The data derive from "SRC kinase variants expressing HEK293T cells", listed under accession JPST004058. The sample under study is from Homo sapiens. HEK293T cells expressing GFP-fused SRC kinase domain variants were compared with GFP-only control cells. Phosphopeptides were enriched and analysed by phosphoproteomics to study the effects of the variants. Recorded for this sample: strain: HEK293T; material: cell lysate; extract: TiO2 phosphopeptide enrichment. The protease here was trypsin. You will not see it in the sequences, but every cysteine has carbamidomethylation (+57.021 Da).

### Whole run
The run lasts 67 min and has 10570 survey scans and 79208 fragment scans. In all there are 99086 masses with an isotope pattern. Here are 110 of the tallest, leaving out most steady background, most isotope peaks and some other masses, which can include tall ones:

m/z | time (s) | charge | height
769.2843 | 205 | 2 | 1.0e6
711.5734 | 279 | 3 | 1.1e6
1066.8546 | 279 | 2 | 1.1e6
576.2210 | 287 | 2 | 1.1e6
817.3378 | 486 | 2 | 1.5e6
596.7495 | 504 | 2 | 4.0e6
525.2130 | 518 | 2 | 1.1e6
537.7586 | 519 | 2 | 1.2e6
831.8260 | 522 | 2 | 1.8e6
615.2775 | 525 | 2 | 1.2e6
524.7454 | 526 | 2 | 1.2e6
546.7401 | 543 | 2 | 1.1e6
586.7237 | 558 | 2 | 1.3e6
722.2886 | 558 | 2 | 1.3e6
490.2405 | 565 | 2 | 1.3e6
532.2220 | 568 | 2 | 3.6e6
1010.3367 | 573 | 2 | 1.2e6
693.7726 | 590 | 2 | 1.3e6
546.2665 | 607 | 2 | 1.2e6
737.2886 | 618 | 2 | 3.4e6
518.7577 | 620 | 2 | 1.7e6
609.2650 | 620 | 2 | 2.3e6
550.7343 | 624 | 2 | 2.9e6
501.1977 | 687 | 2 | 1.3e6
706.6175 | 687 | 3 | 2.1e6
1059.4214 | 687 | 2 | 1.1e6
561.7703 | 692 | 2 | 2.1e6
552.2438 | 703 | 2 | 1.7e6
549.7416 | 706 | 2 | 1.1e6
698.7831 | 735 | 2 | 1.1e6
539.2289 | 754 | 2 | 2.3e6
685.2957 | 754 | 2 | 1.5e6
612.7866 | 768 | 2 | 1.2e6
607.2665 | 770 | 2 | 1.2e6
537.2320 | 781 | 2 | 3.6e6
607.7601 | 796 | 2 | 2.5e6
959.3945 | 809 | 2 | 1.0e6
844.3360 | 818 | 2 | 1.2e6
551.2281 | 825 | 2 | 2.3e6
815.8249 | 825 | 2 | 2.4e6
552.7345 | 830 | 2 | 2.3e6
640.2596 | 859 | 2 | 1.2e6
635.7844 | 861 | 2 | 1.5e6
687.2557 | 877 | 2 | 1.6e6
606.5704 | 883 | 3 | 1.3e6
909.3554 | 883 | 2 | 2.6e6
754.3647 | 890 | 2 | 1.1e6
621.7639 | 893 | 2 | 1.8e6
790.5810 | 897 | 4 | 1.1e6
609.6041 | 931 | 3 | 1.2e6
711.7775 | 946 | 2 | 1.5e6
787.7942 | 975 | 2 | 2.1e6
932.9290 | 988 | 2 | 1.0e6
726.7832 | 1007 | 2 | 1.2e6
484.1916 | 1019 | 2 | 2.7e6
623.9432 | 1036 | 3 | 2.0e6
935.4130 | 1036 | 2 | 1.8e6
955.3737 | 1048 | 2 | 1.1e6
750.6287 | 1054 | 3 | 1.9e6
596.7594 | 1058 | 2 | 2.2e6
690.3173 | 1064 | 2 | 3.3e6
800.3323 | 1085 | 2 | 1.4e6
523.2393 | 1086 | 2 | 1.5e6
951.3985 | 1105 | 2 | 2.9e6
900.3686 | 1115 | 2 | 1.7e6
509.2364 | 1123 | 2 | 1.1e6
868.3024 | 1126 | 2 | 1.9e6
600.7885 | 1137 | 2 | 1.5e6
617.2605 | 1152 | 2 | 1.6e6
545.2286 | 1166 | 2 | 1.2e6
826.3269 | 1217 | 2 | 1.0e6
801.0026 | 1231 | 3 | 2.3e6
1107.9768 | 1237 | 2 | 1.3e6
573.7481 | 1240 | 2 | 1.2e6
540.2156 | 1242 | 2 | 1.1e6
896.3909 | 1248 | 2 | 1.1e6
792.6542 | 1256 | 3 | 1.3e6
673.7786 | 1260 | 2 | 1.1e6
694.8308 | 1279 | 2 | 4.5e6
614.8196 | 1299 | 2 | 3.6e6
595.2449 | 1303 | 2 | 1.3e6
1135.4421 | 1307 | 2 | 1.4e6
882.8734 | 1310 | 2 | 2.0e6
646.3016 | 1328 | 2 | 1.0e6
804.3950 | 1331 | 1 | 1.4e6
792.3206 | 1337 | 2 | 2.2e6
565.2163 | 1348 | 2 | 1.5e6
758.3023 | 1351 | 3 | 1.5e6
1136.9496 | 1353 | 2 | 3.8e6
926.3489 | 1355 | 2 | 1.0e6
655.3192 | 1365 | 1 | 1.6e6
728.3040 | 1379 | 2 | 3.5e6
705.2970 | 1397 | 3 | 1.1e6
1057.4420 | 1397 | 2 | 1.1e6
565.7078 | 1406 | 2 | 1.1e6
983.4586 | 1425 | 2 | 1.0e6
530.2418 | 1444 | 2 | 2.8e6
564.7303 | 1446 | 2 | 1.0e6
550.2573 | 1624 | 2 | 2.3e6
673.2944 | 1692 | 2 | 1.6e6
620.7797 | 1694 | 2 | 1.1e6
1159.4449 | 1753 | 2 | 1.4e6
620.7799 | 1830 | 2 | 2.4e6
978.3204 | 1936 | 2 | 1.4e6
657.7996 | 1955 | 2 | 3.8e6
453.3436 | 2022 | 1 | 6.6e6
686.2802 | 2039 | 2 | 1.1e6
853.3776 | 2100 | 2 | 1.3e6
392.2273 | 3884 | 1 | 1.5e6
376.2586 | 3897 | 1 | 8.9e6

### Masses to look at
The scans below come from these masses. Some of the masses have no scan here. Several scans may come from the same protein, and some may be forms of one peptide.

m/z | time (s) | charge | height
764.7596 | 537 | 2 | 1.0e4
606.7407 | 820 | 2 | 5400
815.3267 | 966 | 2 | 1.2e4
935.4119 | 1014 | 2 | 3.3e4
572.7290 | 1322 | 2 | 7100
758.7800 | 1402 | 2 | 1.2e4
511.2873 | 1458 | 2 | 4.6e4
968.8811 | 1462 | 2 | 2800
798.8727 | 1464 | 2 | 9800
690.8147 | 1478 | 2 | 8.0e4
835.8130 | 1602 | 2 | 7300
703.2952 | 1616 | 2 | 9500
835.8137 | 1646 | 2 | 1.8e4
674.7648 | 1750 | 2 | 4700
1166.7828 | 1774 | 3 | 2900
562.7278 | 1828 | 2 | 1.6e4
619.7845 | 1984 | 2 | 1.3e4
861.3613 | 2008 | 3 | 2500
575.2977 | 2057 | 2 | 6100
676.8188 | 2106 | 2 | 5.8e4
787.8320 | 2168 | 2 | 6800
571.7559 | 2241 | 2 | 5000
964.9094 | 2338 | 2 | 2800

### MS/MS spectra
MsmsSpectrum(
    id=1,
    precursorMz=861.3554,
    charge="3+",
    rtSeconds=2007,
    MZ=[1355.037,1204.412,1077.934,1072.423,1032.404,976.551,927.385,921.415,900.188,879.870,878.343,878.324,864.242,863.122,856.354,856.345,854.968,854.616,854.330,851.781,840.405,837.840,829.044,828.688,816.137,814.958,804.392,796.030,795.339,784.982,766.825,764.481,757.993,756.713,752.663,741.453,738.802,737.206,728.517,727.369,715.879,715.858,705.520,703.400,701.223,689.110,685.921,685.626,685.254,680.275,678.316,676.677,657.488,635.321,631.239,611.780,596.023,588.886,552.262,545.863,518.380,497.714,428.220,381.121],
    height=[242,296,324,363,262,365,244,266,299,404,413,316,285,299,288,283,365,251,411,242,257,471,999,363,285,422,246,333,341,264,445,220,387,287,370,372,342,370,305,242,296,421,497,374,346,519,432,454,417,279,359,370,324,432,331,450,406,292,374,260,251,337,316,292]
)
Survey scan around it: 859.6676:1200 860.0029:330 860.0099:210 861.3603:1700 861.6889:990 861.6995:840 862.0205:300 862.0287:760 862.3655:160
Possible identities: {"VNS[+79.9663]NGKES[+79.9663]PGSSEFFQEAVSHGK": "60%", "VNS[+79.9663]NGKESPGSS[+79.9663]EFFQEAVSHGK": "10%", "VNSNGKES[+79.9663]PGSS[+79.9663]EFFQEAVSHGK": "10%", "VNS[+79.9663]NGKESPGS[+79.9663]SEFFQEAVSHGK": "5%"}
Too few site-determining ions to place the modification firmly.
Peaks accounted for (top candidate): 428.220 y4 | 727.369 y7 | 381.121 b3 | 680.275 b6 | 1077.934 b19^2 | 878.343 b8-H3PO4 | 1032.404 b10-H3PO4 | 828.688 precursor-H3PO4^3

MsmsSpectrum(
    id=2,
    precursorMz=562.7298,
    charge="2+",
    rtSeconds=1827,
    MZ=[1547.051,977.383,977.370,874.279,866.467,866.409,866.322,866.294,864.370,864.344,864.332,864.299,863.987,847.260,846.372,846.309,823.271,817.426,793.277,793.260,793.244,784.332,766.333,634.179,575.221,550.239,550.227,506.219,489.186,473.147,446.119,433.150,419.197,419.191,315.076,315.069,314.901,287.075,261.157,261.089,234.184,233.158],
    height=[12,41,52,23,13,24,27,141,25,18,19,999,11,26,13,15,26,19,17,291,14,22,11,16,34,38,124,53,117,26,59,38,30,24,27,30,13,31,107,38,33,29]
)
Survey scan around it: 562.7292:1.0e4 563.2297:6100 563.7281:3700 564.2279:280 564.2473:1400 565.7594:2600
Possible identities: {"FLAY[+79.9663]MEDR": "99%"}
Peaks accounted for: 419.191 y3 | 550.227 y4 | 793.260 y5 | 864.299 y6 | 977.383 y7 | 489.186 y7^2 | 261.157 b2 | 575.221 b4 | 847.260 y6-NH3 | 261.089 internal-ME | 315.076 internal-AY[+79.9663]

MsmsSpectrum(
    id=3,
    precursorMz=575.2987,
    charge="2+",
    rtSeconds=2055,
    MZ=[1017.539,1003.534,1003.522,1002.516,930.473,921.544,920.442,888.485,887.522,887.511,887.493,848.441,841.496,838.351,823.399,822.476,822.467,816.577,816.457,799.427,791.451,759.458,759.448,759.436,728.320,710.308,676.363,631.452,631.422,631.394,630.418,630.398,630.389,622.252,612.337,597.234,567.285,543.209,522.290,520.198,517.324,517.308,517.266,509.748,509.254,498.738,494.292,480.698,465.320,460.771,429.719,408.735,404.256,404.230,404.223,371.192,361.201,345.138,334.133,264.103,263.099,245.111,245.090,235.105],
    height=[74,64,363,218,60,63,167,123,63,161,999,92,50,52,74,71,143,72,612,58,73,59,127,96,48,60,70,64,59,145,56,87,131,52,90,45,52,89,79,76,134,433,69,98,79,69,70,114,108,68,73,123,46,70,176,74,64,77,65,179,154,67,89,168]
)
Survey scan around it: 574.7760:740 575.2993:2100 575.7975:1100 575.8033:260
Possible identities: {"FDAGELITQR": "99%"}
Peaks accounted for: 404.223 y3 | 517.308 y4 | 630.389 y5 | 759.436 y6 | 816.457 y7 | 408.735 y7^2 | 887.493 y8 | 1002.516 y9 | 263.099 b2 | 520.198 b5 | 799.427 y7-NH3 | 245.090 b2-H2O | 235.105 a2 | 371.192 internal-AGEL

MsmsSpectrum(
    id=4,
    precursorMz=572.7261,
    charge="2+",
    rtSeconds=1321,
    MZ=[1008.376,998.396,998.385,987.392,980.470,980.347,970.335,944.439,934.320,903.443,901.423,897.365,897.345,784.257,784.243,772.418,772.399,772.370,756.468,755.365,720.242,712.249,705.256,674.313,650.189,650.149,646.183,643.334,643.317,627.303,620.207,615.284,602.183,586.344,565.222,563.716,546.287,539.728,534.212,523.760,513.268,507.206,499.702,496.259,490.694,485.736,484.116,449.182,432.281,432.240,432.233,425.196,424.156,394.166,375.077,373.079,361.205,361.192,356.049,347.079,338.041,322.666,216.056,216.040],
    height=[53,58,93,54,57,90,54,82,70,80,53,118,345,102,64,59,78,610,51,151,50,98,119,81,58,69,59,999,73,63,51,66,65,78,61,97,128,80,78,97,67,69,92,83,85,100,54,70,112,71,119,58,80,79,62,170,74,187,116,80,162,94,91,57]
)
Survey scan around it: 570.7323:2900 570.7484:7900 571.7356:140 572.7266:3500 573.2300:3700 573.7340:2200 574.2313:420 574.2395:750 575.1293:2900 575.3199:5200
Possible identities: {"Y[+79.9663]EEPNAWR": "99%"}
Peaks accounted for: 361.192 y2 | 432.233 y3 | 546.287 y4 | 643.334 y5 | 772.370 y6 | 901.423 y7 | 373.079 b2 | 784.257 b6 | 970.335 b7 | 484.116 b3-H2O | 216.040 a1 | 563.716 precursor-H2O^2

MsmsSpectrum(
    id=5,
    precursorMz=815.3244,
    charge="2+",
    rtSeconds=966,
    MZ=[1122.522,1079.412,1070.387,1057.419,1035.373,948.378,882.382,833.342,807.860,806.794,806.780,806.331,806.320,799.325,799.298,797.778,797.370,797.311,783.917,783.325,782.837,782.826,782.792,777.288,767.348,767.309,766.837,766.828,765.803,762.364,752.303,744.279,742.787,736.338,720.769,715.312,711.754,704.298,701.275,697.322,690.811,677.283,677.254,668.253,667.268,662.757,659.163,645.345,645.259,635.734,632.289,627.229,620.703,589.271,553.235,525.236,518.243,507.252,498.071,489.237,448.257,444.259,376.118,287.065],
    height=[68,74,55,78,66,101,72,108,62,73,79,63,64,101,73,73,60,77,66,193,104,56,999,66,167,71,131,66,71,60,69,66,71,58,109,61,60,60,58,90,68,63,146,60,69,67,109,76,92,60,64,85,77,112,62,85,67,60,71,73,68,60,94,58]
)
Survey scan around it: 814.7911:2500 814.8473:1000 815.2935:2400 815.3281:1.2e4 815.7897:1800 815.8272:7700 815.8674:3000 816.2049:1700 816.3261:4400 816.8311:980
Possible identities: {"YLM[+15.9949]EEDEDAY[+79.9663]KK": "90%"}
Peaks accounted for: 518.243 y3 | 589.271 y4 | 704.298 y5 | 833.342 y6 | 948.378 y7 | 677.254 y10^2 | 553.235 b4 | 797.311 b6 | 668.253 y10-H2O^2 | 489.237 b4-CH4SO | 525.236 a4 | 783.325 precursor-CH4SO^2 | 806.320 precursor-H2O^2

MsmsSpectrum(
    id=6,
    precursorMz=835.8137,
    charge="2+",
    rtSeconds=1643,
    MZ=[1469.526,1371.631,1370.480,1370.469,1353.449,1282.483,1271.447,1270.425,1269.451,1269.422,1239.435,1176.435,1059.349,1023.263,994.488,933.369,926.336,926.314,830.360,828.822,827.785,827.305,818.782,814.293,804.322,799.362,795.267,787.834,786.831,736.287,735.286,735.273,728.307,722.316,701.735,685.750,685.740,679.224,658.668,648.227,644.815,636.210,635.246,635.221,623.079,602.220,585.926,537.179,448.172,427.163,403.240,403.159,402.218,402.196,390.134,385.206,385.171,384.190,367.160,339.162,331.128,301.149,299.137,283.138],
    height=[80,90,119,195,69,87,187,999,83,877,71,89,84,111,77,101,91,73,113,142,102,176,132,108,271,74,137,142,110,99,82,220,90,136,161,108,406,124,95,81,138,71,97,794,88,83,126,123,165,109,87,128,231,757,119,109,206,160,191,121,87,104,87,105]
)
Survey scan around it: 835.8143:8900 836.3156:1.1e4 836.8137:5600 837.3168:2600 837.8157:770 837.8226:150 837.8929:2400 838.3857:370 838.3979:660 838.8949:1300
Possible identities: {"NSVTPDMMEEM[+15.9949]Y[+79.9663]K": "99%"}
Peaks accounted for: 537.179 y3 | 795.267 y5 | 926.314 y6 | 1269.422 y9 | 635.221 y9^2 | 1370.469 y10 | 685.740 y10^2 | 1469.526 y11 | 735.273 y11^2 | 301.149 b3 | 402.196 b4 | 602.220 y4-CH4SO | 1353.449 y10-NH3 | 283.138 b3-H2O | 384.190 b4-H2O | 385.171 b4-NH3 | 786.831 precursor-H3PO4^2 | 827.305 precursor-NH3^2 | 385.206 internal-SVTP | 390.134 internal-MEE | 1270.425 y9 iso1

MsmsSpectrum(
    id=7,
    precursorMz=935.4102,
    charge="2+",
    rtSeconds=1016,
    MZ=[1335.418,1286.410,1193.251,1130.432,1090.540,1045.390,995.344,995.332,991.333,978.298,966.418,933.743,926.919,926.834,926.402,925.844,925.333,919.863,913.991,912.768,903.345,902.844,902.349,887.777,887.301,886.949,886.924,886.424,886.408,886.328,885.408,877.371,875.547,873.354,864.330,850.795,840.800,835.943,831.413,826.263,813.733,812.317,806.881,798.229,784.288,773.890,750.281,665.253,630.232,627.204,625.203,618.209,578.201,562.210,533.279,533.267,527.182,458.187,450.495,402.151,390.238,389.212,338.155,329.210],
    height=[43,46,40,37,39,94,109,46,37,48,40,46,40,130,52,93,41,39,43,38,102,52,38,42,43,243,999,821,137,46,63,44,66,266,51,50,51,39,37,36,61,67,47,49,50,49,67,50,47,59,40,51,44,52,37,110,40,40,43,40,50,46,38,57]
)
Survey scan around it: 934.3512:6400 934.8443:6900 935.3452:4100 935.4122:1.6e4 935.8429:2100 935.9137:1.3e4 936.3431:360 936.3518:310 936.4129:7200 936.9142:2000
Possible identities: {"[+42.0106]-SDQEAKPS[+79.9663]TEDLGDKK": "30%", "[+42.0106]-SDQEAKPST[+79.9663]EDLGDKK": "25%"}
Too few site-determining ions to place the modification firmly.
Peaks accounted for (top candidate): 390.238 y3 | 886.424 precursor-H3PO4^2 | 926.402 precursor-H2O^2 | 886.924 precursor-H3PO4^2 iso1

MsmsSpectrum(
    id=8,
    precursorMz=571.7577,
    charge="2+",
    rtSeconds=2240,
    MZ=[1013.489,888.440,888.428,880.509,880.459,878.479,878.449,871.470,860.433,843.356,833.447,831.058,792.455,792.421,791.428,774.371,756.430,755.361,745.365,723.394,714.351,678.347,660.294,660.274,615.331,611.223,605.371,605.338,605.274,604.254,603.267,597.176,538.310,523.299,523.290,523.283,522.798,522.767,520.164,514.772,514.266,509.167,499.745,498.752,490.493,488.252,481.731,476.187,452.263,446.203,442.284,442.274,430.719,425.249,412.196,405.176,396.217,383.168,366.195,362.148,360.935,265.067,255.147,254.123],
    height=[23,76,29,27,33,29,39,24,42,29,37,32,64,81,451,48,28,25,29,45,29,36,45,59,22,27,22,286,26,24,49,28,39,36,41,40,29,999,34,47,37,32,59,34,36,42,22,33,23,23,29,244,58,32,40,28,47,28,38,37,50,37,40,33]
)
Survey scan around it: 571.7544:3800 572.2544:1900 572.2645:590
Possible identities: {"S[+79.9663]PSWYGIPR": "98%"}
Peaks accounted for: 442.274 y4 | 605.338 y5 | 791.428 y6 | 396.217 y6^2 | 878.449 y7 | 488.252 y8^2 | 255.147 y2-NH3 | 425.249 y4-NH3 | 860.433 y7-H2O | 430.719 y7-H2O^2 | 520.164 b4-H2O | 603.267 b5-H3PO4 | 660.274 b6-H3PO4 | 522.767 precursor-H3PO4^2

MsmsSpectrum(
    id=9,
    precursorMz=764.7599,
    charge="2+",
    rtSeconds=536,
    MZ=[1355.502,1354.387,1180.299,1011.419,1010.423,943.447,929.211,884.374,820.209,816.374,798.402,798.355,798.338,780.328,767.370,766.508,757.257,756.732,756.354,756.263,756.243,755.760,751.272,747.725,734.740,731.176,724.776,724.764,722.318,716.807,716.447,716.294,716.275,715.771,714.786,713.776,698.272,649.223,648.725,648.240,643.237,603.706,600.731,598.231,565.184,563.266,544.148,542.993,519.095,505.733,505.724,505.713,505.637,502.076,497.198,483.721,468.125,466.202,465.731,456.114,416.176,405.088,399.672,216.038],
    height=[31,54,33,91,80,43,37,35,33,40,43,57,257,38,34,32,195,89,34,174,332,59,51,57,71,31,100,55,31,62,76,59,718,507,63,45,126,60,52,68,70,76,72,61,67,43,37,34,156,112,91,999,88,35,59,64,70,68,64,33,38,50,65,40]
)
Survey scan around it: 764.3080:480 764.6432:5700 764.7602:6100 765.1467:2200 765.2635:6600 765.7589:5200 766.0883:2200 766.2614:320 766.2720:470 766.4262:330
Possible identities: {"Y[+79.9663]CDPDSY[+79.9663]HRR": "90%"}
Peaks accounted for: 798.338 y5 | 399.672 y5^2 | 1010.423 y7 | 505.713 y7^2 | 643.237 y9^2 | 519.095 b3 | 731.176 b5 | 1354.387 b9 | 780.328 y5-H2O | 497.198 y7-NH3^2 | 1180.299 b8-H2O | 216.038 a1 | 715.771 precursor-H3PO4^2 | 755.760 precursor-H2O^2 | 756.243 precursor-NH3^2 | 468.125 internal-SY[+79.9663]H | 716.275 precursor-H3PO4^2 iso1 | 1011.419 y7 iso1

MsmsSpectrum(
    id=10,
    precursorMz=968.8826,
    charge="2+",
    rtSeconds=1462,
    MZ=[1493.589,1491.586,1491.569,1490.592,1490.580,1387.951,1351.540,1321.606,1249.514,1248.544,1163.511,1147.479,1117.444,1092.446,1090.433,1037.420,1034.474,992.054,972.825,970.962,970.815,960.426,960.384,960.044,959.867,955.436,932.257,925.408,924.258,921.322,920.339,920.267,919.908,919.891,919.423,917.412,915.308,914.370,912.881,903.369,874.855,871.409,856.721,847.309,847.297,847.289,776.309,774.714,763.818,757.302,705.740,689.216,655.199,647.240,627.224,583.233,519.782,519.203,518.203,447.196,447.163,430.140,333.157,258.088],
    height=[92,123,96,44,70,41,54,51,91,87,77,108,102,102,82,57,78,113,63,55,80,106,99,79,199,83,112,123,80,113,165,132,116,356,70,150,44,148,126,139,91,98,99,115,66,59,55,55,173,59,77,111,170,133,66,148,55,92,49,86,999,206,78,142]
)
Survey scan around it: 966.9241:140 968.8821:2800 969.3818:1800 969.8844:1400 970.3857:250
Possible identities: {"S[+79.9663]PEASHTGPAFQEAPCGN": "80%"}
Peaks accounted for: 447.163 y4 | 518.203 y5 | 647.240 y6 | 1147.479 y11 | 1248.544 y12 | 689.216 b6 | 847.297 b8 | 1490.592 b14 | 430.140 y4-NH3 | 757.302 y7-H2O | 763.818 y15-NH3^2 | 917.412 b10-H3PO4 | 919.891 precursor-H3PO4^2 | 959.867 precursor-H2O^2

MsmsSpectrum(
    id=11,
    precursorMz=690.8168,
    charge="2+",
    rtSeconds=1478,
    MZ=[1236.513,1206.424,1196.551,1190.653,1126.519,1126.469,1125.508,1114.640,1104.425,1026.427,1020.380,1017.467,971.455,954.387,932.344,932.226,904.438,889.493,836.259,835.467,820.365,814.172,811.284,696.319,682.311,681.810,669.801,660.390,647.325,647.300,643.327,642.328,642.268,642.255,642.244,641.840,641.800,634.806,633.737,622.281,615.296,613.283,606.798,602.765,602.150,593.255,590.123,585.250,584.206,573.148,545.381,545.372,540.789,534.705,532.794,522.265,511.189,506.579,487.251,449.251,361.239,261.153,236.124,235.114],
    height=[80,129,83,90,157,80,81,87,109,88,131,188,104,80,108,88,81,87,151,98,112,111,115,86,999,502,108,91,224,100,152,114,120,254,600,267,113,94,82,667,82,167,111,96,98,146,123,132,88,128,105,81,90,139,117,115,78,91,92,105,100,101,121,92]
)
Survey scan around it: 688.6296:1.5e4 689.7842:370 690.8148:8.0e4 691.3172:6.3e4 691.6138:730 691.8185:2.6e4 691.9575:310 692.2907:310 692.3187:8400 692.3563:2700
Possible identities: {"HPENY[+79.9663]DLATLK": "99%"}
Peaks accounted for: 361.239 y3 | 545.372 y5 | 660.390 y6 | 1017.467 y8 | 622.281 y10^2 | 235.114 b2 | 836.259 b6 | 1020.380 b8 | 613.283 y10-H2O^2 | 681.810 precursor-H2O^2 | 682.311 precursor-NH3^2 | 602.150 internal-ENY[+79.9663]D

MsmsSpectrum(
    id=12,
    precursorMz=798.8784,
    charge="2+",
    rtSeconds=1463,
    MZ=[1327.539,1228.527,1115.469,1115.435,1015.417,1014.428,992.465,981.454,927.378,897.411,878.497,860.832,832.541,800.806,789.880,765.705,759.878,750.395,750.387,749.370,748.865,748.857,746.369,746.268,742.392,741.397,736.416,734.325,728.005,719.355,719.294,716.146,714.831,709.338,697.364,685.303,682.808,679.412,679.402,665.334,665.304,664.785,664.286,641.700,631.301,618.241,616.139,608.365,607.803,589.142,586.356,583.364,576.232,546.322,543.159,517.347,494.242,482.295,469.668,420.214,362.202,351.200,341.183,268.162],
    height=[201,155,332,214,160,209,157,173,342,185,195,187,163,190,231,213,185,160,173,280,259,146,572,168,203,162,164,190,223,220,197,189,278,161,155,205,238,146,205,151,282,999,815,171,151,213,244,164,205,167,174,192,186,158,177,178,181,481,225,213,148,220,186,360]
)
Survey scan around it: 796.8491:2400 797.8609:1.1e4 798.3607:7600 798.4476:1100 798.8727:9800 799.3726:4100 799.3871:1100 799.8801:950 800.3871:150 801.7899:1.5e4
Possible identities: {"PAVTLTST[+79.9663]PTQGESK": "75%", "PAVTLTS[+79.9663]TPTQGESK": "20%"}
Too few site-determining ions to place the modification firmly.
Peaks accounted for (top candidate): 420.214 y4 | 746.369 y7 | 927.378 y8 | 1014.428 y9 | 1115.469 y10 | 1228.527 y11 | 665.304 y12^2 | 714.831 y13^2 | 268.162 b3 | 482.295 b5 | 631.301 y6-H2O | 351.200 b4-H2O | 789.880 precursor-H2O^2

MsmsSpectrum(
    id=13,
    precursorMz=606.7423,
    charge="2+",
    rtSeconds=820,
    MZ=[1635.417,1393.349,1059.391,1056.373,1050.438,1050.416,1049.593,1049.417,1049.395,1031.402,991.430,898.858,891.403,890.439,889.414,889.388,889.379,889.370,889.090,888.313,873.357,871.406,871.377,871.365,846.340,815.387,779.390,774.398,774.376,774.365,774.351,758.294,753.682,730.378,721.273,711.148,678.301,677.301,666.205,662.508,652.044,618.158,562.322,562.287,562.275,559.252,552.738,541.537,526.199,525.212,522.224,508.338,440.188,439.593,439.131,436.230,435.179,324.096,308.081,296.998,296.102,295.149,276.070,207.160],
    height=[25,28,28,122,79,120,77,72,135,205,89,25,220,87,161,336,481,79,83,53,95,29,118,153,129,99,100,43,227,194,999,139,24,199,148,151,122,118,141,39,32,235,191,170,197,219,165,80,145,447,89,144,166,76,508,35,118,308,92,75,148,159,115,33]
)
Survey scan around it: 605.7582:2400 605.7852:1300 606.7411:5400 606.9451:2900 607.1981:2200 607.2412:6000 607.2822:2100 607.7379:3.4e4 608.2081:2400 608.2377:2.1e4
Possible identities: {"YCDPDSYHR": "99%"}
Peaks accounted for: 562.275 y4 | 677.301 y5 | 774.351 y6 | 889.379 y7 | 1049.417 y8 | 525.212 y8^2 | 324.096 b2 | 439.131 b3 | 295.149 y2-NH3 | 871.365 y7-H2O | 1031.402 y8-H2O | 296.102 a2

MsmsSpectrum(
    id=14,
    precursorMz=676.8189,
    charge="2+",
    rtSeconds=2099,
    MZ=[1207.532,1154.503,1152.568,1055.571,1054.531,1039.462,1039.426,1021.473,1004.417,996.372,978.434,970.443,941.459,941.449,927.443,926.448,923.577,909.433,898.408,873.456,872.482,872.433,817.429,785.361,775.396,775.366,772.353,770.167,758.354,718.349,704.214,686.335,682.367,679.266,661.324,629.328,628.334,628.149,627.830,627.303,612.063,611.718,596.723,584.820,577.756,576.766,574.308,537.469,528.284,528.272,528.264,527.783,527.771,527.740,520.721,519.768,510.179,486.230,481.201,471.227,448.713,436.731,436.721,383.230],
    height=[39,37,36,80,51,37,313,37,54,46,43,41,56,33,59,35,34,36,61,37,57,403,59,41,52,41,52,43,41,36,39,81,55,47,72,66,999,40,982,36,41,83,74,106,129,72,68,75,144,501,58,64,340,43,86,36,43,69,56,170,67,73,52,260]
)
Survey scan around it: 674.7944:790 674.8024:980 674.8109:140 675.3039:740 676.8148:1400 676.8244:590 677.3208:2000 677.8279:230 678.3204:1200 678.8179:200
Possible identities: {"SILS[+79.9663]PGGSCGPIK": "99%"}
Peaks accounted for: 574.308 y5 | 661.324 y6 | 718.349 y7 | 775.366 y8 | 872.433 y9 | 436.721 y9^2 | 1039.426 y10 | 576.766 y11^2 | 481.201 b4 | 996.372 b10 | 758.354 y8-NH3 | 941.449 y10-H3PO4 | 471.227 y10-H3PO4^2 | 1054.531 y11-H3PO4 | 527.771 y11-H3PO4^2 | 383.230 b4-H3PO4 | 898.408 b10-H3PO4 | 627.830 precursor-H3PO4^2 | 628.334 precursor-H3PO4^2 iso1

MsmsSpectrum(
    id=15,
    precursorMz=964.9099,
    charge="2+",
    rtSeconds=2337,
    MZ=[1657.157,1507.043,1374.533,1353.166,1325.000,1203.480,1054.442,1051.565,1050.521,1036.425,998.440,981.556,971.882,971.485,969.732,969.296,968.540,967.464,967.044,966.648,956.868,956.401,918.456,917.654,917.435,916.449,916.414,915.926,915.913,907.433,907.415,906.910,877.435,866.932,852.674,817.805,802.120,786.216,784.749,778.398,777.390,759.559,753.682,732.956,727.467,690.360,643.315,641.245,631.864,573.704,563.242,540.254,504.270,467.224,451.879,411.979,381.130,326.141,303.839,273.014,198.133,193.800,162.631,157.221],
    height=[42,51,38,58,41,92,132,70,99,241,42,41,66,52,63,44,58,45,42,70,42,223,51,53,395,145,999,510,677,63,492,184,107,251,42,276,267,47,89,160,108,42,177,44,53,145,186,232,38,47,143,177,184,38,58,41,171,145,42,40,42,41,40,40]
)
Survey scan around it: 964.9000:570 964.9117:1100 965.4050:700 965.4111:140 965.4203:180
Possible identities: {"RGSIS[+79.9663]S[+79.9663]MSSVSSVLDEK": "35%", "RGS[+79.9663]ISS[+79.9663]MSSVSSVLDEK": "25%", "RGS[+79.9663]IS[+79.9663]SMSSVSSVLDEK": "20%"}
Too few site-determining ions to place the modification firmly.
Peaks accounted for (top candidate): 504.270 y4 | 690.360 y6 | 777.390 y7 | 1050.521 y10 | 563.242 b5-H2O | 1054.442 b10-H3PO4 | 915.913 precursor-H3PO4^2 | 956.401 precursor-NH3^2 | 916.414 precursor-H3PO4^2 iso1

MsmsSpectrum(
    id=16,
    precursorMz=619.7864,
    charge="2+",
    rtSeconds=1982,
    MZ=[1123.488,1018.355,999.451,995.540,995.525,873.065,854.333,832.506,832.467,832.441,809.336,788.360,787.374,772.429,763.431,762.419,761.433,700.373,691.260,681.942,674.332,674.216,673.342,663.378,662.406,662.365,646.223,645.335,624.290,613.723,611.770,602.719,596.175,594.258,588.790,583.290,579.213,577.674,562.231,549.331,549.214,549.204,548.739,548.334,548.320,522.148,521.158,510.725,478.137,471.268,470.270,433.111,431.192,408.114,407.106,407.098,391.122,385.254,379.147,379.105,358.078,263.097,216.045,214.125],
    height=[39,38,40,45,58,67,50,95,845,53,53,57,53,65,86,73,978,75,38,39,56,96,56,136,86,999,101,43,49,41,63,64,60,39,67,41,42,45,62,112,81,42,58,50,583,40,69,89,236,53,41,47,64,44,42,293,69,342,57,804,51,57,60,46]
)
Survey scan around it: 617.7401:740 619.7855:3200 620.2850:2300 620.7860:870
Possible identities: {"Y[+79.9663]YAVNYPLR": "75%", "YY[+79.9663]AVNYPLR": "25%"}
Too few site-determining ions to place the modification firmly.
Peaks accounted for (top candidate): 385.254 y3 | 548.320 y4 | 662.365 y5 | 761.433 y6 | 832.467 y7 | 995.525 y8 | 407.098 b2 | 478.137 b3 | 691.260 b5 | 645.335 y5-NH3 | 674.216 b5-NH3 | 216.045 a1 | 379.105 a2

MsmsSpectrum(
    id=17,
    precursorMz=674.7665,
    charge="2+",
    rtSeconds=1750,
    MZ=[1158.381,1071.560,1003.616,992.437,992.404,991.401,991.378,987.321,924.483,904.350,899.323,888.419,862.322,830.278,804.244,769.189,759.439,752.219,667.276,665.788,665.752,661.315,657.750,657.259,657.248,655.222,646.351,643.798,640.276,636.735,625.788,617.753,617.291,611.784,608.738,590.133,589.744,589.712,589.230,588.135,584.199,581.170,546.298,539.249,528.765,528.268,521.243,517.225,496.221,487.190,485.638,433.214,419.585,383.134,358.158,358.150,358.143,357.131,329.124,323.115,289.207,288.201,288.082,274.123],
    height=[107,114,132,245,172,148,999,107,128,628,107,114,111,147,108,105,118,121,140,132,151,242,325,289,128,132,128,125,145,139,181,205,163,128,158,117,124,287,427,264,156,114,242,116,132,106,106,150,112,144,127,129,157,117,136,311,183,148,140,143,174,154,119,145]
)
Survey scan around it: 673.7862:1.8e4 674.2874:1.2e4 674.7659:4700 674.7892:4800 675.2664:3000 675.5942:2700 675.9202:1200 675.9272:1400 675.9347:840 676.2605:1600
Possible identities: {"NGWSY[+79.9663]DIEER": "99%"}
Peaks accounted for: 546.298 y4 | 661.315 y5 | 904.350 y6 | 991.378 y7 | 589.230 y8^2 | 617.753 y9^2 | 358.150 b3 | 528.268 y4-H2O | 487.190 y7-H2O^2 | 608.738 y9-H2O^2 | 665.752 precursor-H2O^2 | 358.158 internal-DIE

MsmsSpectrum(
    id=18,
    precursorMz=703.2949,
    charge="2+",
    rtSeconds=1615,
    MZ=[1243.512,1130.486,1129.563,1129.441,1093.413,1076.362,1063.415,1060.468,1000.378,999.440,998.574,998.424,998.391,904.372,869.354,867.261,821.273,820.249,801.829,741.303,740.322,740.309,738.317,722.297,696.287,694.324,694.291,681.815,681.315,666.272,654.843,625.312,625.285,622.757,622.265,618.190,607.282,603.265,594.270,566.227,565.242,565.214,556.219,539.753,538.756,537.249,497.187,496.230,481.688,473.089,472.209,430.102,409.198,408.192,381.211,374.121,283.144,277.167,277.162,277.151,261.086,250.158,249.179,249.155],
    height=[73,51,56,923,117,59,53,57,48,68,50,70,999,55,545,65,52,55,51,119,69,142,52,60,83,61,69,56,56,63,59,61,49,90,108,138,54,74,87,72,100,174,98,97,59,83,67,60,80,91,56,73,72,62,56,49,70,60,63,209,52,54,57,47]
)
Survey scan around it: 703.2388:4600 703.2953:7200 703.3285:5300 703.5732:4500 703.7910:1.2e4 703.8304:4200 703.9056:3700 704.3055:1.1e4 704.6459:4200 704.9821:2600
Possible identities: {"YLMEEDEDAYK": "99%"}
Peaks accounted for: 381.211 y3 | 625.285 y5 | 740.309 y6 | 869.354 y7 | 998.391 y8 | 1129.441 y9 | 565.214 y9^2 | 277.151 b2 | 408.192 b3 | 666.272 b5 | 607.282 y5-H2O | 722.297 y6-H2O | 556.219 y9-H2O^2 | 249.155 a2 | 694.291 precursor-H2O^2

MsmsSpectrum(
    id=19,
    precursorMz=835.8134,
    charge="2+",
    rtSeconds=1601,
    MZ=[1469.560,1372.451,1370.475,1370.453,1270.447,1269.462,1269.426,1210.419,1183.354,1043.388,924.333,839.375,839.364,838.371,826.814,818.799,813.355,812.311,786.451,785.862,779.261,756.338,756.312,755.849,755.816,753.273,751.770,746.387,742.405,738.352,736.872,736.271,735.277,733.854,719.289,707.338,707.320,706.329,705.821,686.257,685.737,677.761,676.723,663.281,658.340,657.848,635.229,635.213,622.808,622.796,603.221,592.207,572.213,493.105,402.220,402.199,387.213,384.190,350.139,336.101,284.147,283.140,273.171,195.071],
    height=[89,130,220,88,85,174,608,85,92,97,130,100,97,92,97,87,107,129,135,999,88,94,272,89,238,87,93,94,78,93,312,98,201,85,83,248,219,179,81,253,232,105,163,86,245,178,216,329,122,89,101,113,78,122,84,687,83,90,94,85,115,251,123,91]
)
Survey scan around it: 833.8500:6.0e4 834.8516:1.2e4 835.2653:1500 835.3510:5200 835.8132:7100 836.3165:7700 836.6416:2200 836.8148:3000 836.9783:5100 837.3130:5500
Possible identities: {"NSVTPDM[+15.9949]MEEMY[+79.9663]K": "40%", "NSVTPDMM[+15.9949]EEMY[+79.9663]K": "40%", "NSVTPDMMEEM[+15.9949]Y[+79.9663]K": "5%"}
Too few site-determining ions to place the modification firmly.
Peaks accounted for (top candidate): 779.261 y5 | 1269.426 y9 | 635.213 y9^2 | 1370.475 y10 | 685.737 y10^2 | 1469.560 y11 | 735.277 y11^2 | 402.199 b4 | 603.221 y9-CH4SO^2 | 676.723 y10-H2O^2 | 283.140 b3-H2O | 384.190 b4-H2O | 826.814 precursor-H2O^2

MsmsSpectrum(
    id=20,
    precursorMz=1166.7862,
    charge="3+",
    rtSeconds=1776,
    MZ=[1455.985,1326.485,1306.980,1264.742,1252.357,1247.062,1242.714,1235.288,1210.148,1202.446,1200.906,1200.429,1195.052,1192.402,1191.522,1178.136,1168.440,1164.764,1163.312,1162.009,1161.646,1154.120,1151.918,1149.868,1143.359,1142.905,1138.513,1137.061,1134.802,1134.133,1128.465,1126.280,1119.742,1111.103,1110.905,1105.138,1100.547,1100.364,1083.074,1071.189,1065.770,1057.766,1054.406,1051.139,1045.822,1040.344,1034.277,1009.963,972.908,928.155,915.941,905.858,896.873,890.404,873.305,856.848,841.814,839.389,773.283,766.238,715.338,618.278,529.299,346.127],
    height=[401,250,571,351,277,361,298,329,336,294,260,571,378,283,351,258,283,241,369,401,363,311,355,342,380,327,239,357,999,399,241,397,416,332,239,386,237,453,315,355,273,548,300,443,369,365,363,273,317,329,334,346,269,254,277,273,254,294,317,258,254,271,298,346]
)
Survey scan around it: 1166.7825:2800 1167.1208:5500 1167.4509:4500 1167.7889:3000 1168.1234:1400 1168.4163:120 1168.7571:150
Possible identities: {"ESES[+79.9663]ALMEDRDESEVSDEGGSPISS[+79.9663]EGQEPR": "10%", "ESES[+79.9663]ALMEDRDESEVSDEGGS[+79.9663]PISSEGQEPR": "10%", "ESESALMEDRDESEVSDEGGS[+79.9663]PISS[+79.9663]EGQEPR": "5%", "ESES[+79.9663]ALMEDRDESEVSDEGGSPIS[+79.9663]SEGQEPR": "5%"}
Too few site-determining ions to place the modification firmly.
Peaks accounted for (top candidate): 715.338 y6 | 346.127 b3 | 896.873 y17-H2O^2 | 1151.918 b21-NH3^2 | 1200.429 b22-NH3^2 | 1134.133 precursor-H3PO4^3

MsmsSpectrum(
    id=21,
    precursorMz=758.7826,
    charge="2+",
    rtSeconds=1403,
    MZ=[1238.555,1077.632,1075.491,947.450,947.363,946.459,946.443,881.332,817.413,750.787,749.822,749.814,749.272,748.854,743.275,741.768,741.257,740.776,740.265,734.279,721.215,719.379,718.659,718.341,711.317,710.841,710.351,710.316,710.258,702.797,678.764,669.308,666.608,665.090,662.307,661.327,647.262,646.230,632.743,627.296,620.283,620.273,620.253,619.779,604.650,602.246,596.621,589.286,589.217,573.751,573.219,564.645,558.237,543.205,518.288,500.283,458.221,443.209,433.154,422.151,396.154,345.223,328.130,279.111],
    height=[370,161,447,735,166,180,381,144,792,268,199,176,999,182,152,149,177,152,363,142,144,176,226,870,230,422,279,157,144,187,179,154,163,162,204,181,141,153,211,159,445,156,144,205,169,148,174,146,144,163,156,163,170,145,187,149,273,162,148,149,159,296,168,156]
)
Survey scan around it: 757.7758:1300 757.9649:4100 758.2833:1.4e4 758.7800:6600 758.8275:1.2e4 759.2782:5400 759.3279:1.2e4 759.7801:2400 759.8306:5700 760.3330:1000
Possible identities: unidentified

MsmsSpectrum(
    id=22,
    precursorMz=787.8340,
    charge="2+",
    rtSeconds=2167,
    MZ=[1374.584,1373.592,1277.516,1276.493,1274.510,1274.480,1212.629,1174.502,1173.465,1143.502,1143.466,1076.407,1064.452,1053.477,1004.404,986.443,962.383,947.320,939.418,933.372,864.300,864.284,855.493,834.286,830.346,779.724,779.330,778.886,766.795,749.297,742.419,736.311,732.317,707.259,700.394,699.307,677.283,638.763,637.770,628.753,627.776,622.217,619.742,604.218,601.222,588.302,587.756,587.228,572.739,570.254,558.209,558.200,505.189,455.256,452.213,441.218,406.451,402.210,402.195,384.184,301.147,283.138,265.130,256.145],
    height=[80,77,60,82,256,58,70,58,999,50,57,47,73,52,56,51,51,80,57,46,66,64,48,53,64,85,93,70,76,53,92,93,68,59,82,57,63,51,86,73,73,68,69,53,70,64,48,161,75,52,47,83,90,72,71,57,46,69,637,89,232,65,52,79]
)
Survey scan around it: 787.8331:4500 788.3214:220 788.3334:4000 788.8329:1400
Compared with scan 6, this peptide measures about 95.96 Da lighter. The peaks in common include scan 6's b3 and b4. Shifted by that mass, divided by the ion's charge: scan 6's y3 to 441.218, y5 to 699.307, y6 to 830.346, y9 to 1173.465, y9^2 to 587.228.
Possible identities: {"NSVTPDMMEEMYK": "99%"}
Peaks accounted for: 441.218 y3 | 570.254 y4 | 699.307 y5 | 830.346 y6 | 1076.407 y8 | 1173.465 y9 | 587.228 y9^2 | 1274.510 y10 | 637.770 y10^2 | 1373.592 y11 | 301.147 b3 | 402.195 b4 | 628.753 y10-H2O^2 | 283.138 b3-H2O | 384.184 b4-H2O | 779.330 precursor-NH3^2 | 1374.584 y11 iso1

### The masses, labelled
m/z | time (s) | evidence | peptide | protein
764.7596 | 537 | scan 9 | Y[+79.9663]CDPDSY[+79.9663]HRR | U2AF2
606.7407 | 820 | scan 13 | YCDPDSYHR | U2AF2
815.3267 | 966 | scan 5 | YLM[+15.9949]EEDEDAY[+79.9663]KK | RPL5
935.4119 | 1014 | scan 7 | [+42.0106]-SDQEAKPS[+79.9663]TEDLGDKK (only a guess) | SUMO1, if the peptide is right
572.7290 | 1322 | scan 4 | Y[+79.9663]EEPNAWR | DHX8
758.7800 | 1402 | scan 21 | unassigned | -
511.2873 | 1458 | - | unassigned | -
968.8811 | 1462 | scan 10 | S[+79.9663]PEASHTGPAFQEAPCGN (uncertain) | ICE1, if the peptide is right
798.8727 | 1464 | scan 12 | PAVTLTST[+79.9663]PTQGESK (site uncertain) | CHD8
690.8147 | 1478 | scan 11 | HPENY[+79.9663]DLATLK | GTF2I (or a close relative)
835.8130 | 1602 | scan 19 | NSVTPDM[+15.9949]MEEMY[+79.9663]K (site uncertain) | RPL5
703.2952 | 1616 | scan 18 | YLMEEDEDAYK | RPL5
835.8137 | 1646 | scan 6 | NSVTPDMMEEM[+15.9949]Y[+79.9663]K | RPL5
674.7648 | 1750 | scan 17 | NGWSY[+79.9663]DIEER | NDUFS4
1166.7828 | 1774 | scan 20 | ESES[+79.9663]ALMEDRDESEVSDEGGSPISS[+79.9663]EGQEPR (only a guess) | GAK, if the peptide is right
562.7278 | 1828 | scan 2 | FLAY[+79.9663]MEDR | CHD8
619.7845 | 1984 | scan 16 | Y[+79.9663]YAVNYPLR (site uncertain) | HDAC1
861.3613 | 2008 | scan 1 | VNS[+79.9663]NGKES[+79.9663]PGSSEFFQEAVSHGK (site uncertain) | MIER1
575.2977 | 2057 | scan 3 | FDAGELITQR | PHB1
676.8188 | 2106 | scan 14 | SILS[+79.9663]PGGSCGPIK | GTF2I
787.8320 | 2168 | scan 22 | NSVTPDMMEEMYK | RPL5
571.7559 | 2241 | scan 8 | S[+79.9663]PSWYGIPR | GTF2I
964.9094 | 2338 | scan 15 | RGSIS[+79.9663]S[+79.9663]MSSVSSVLDEK (only a guess) | RBSN, if the peptide is right

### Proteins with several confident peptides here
- Scans 2 and 12: 2 peptides of Chromodomain-helicase-DNA-binding protein 8 (CHD8, Q9HCK8). These scans cover residues 271-285 and 2353-2360 of its 2581 residues.
- Scans 5, 6, 18, 19 and 22: 3 peptides of Large ribosomal subunit protein uL18 (RPL5, P46777). These scans cover residues 210-221 and 229-241 of its 297 residues.
- Scans 8, 11 and 14: 3 peptides of General transcription factor II-I (GTF2I, P78347). These scans cover residues 161-171, 207-219 and 515-523 of its 998 residues. 1 of the peptides could also come from a close relative.
- Scans 9 and 13: 2 peptides of Splicing factor U2AF 65 kDa subunit (U2AF2, P26368). These scans cover residues 463-472 of its 475 residues.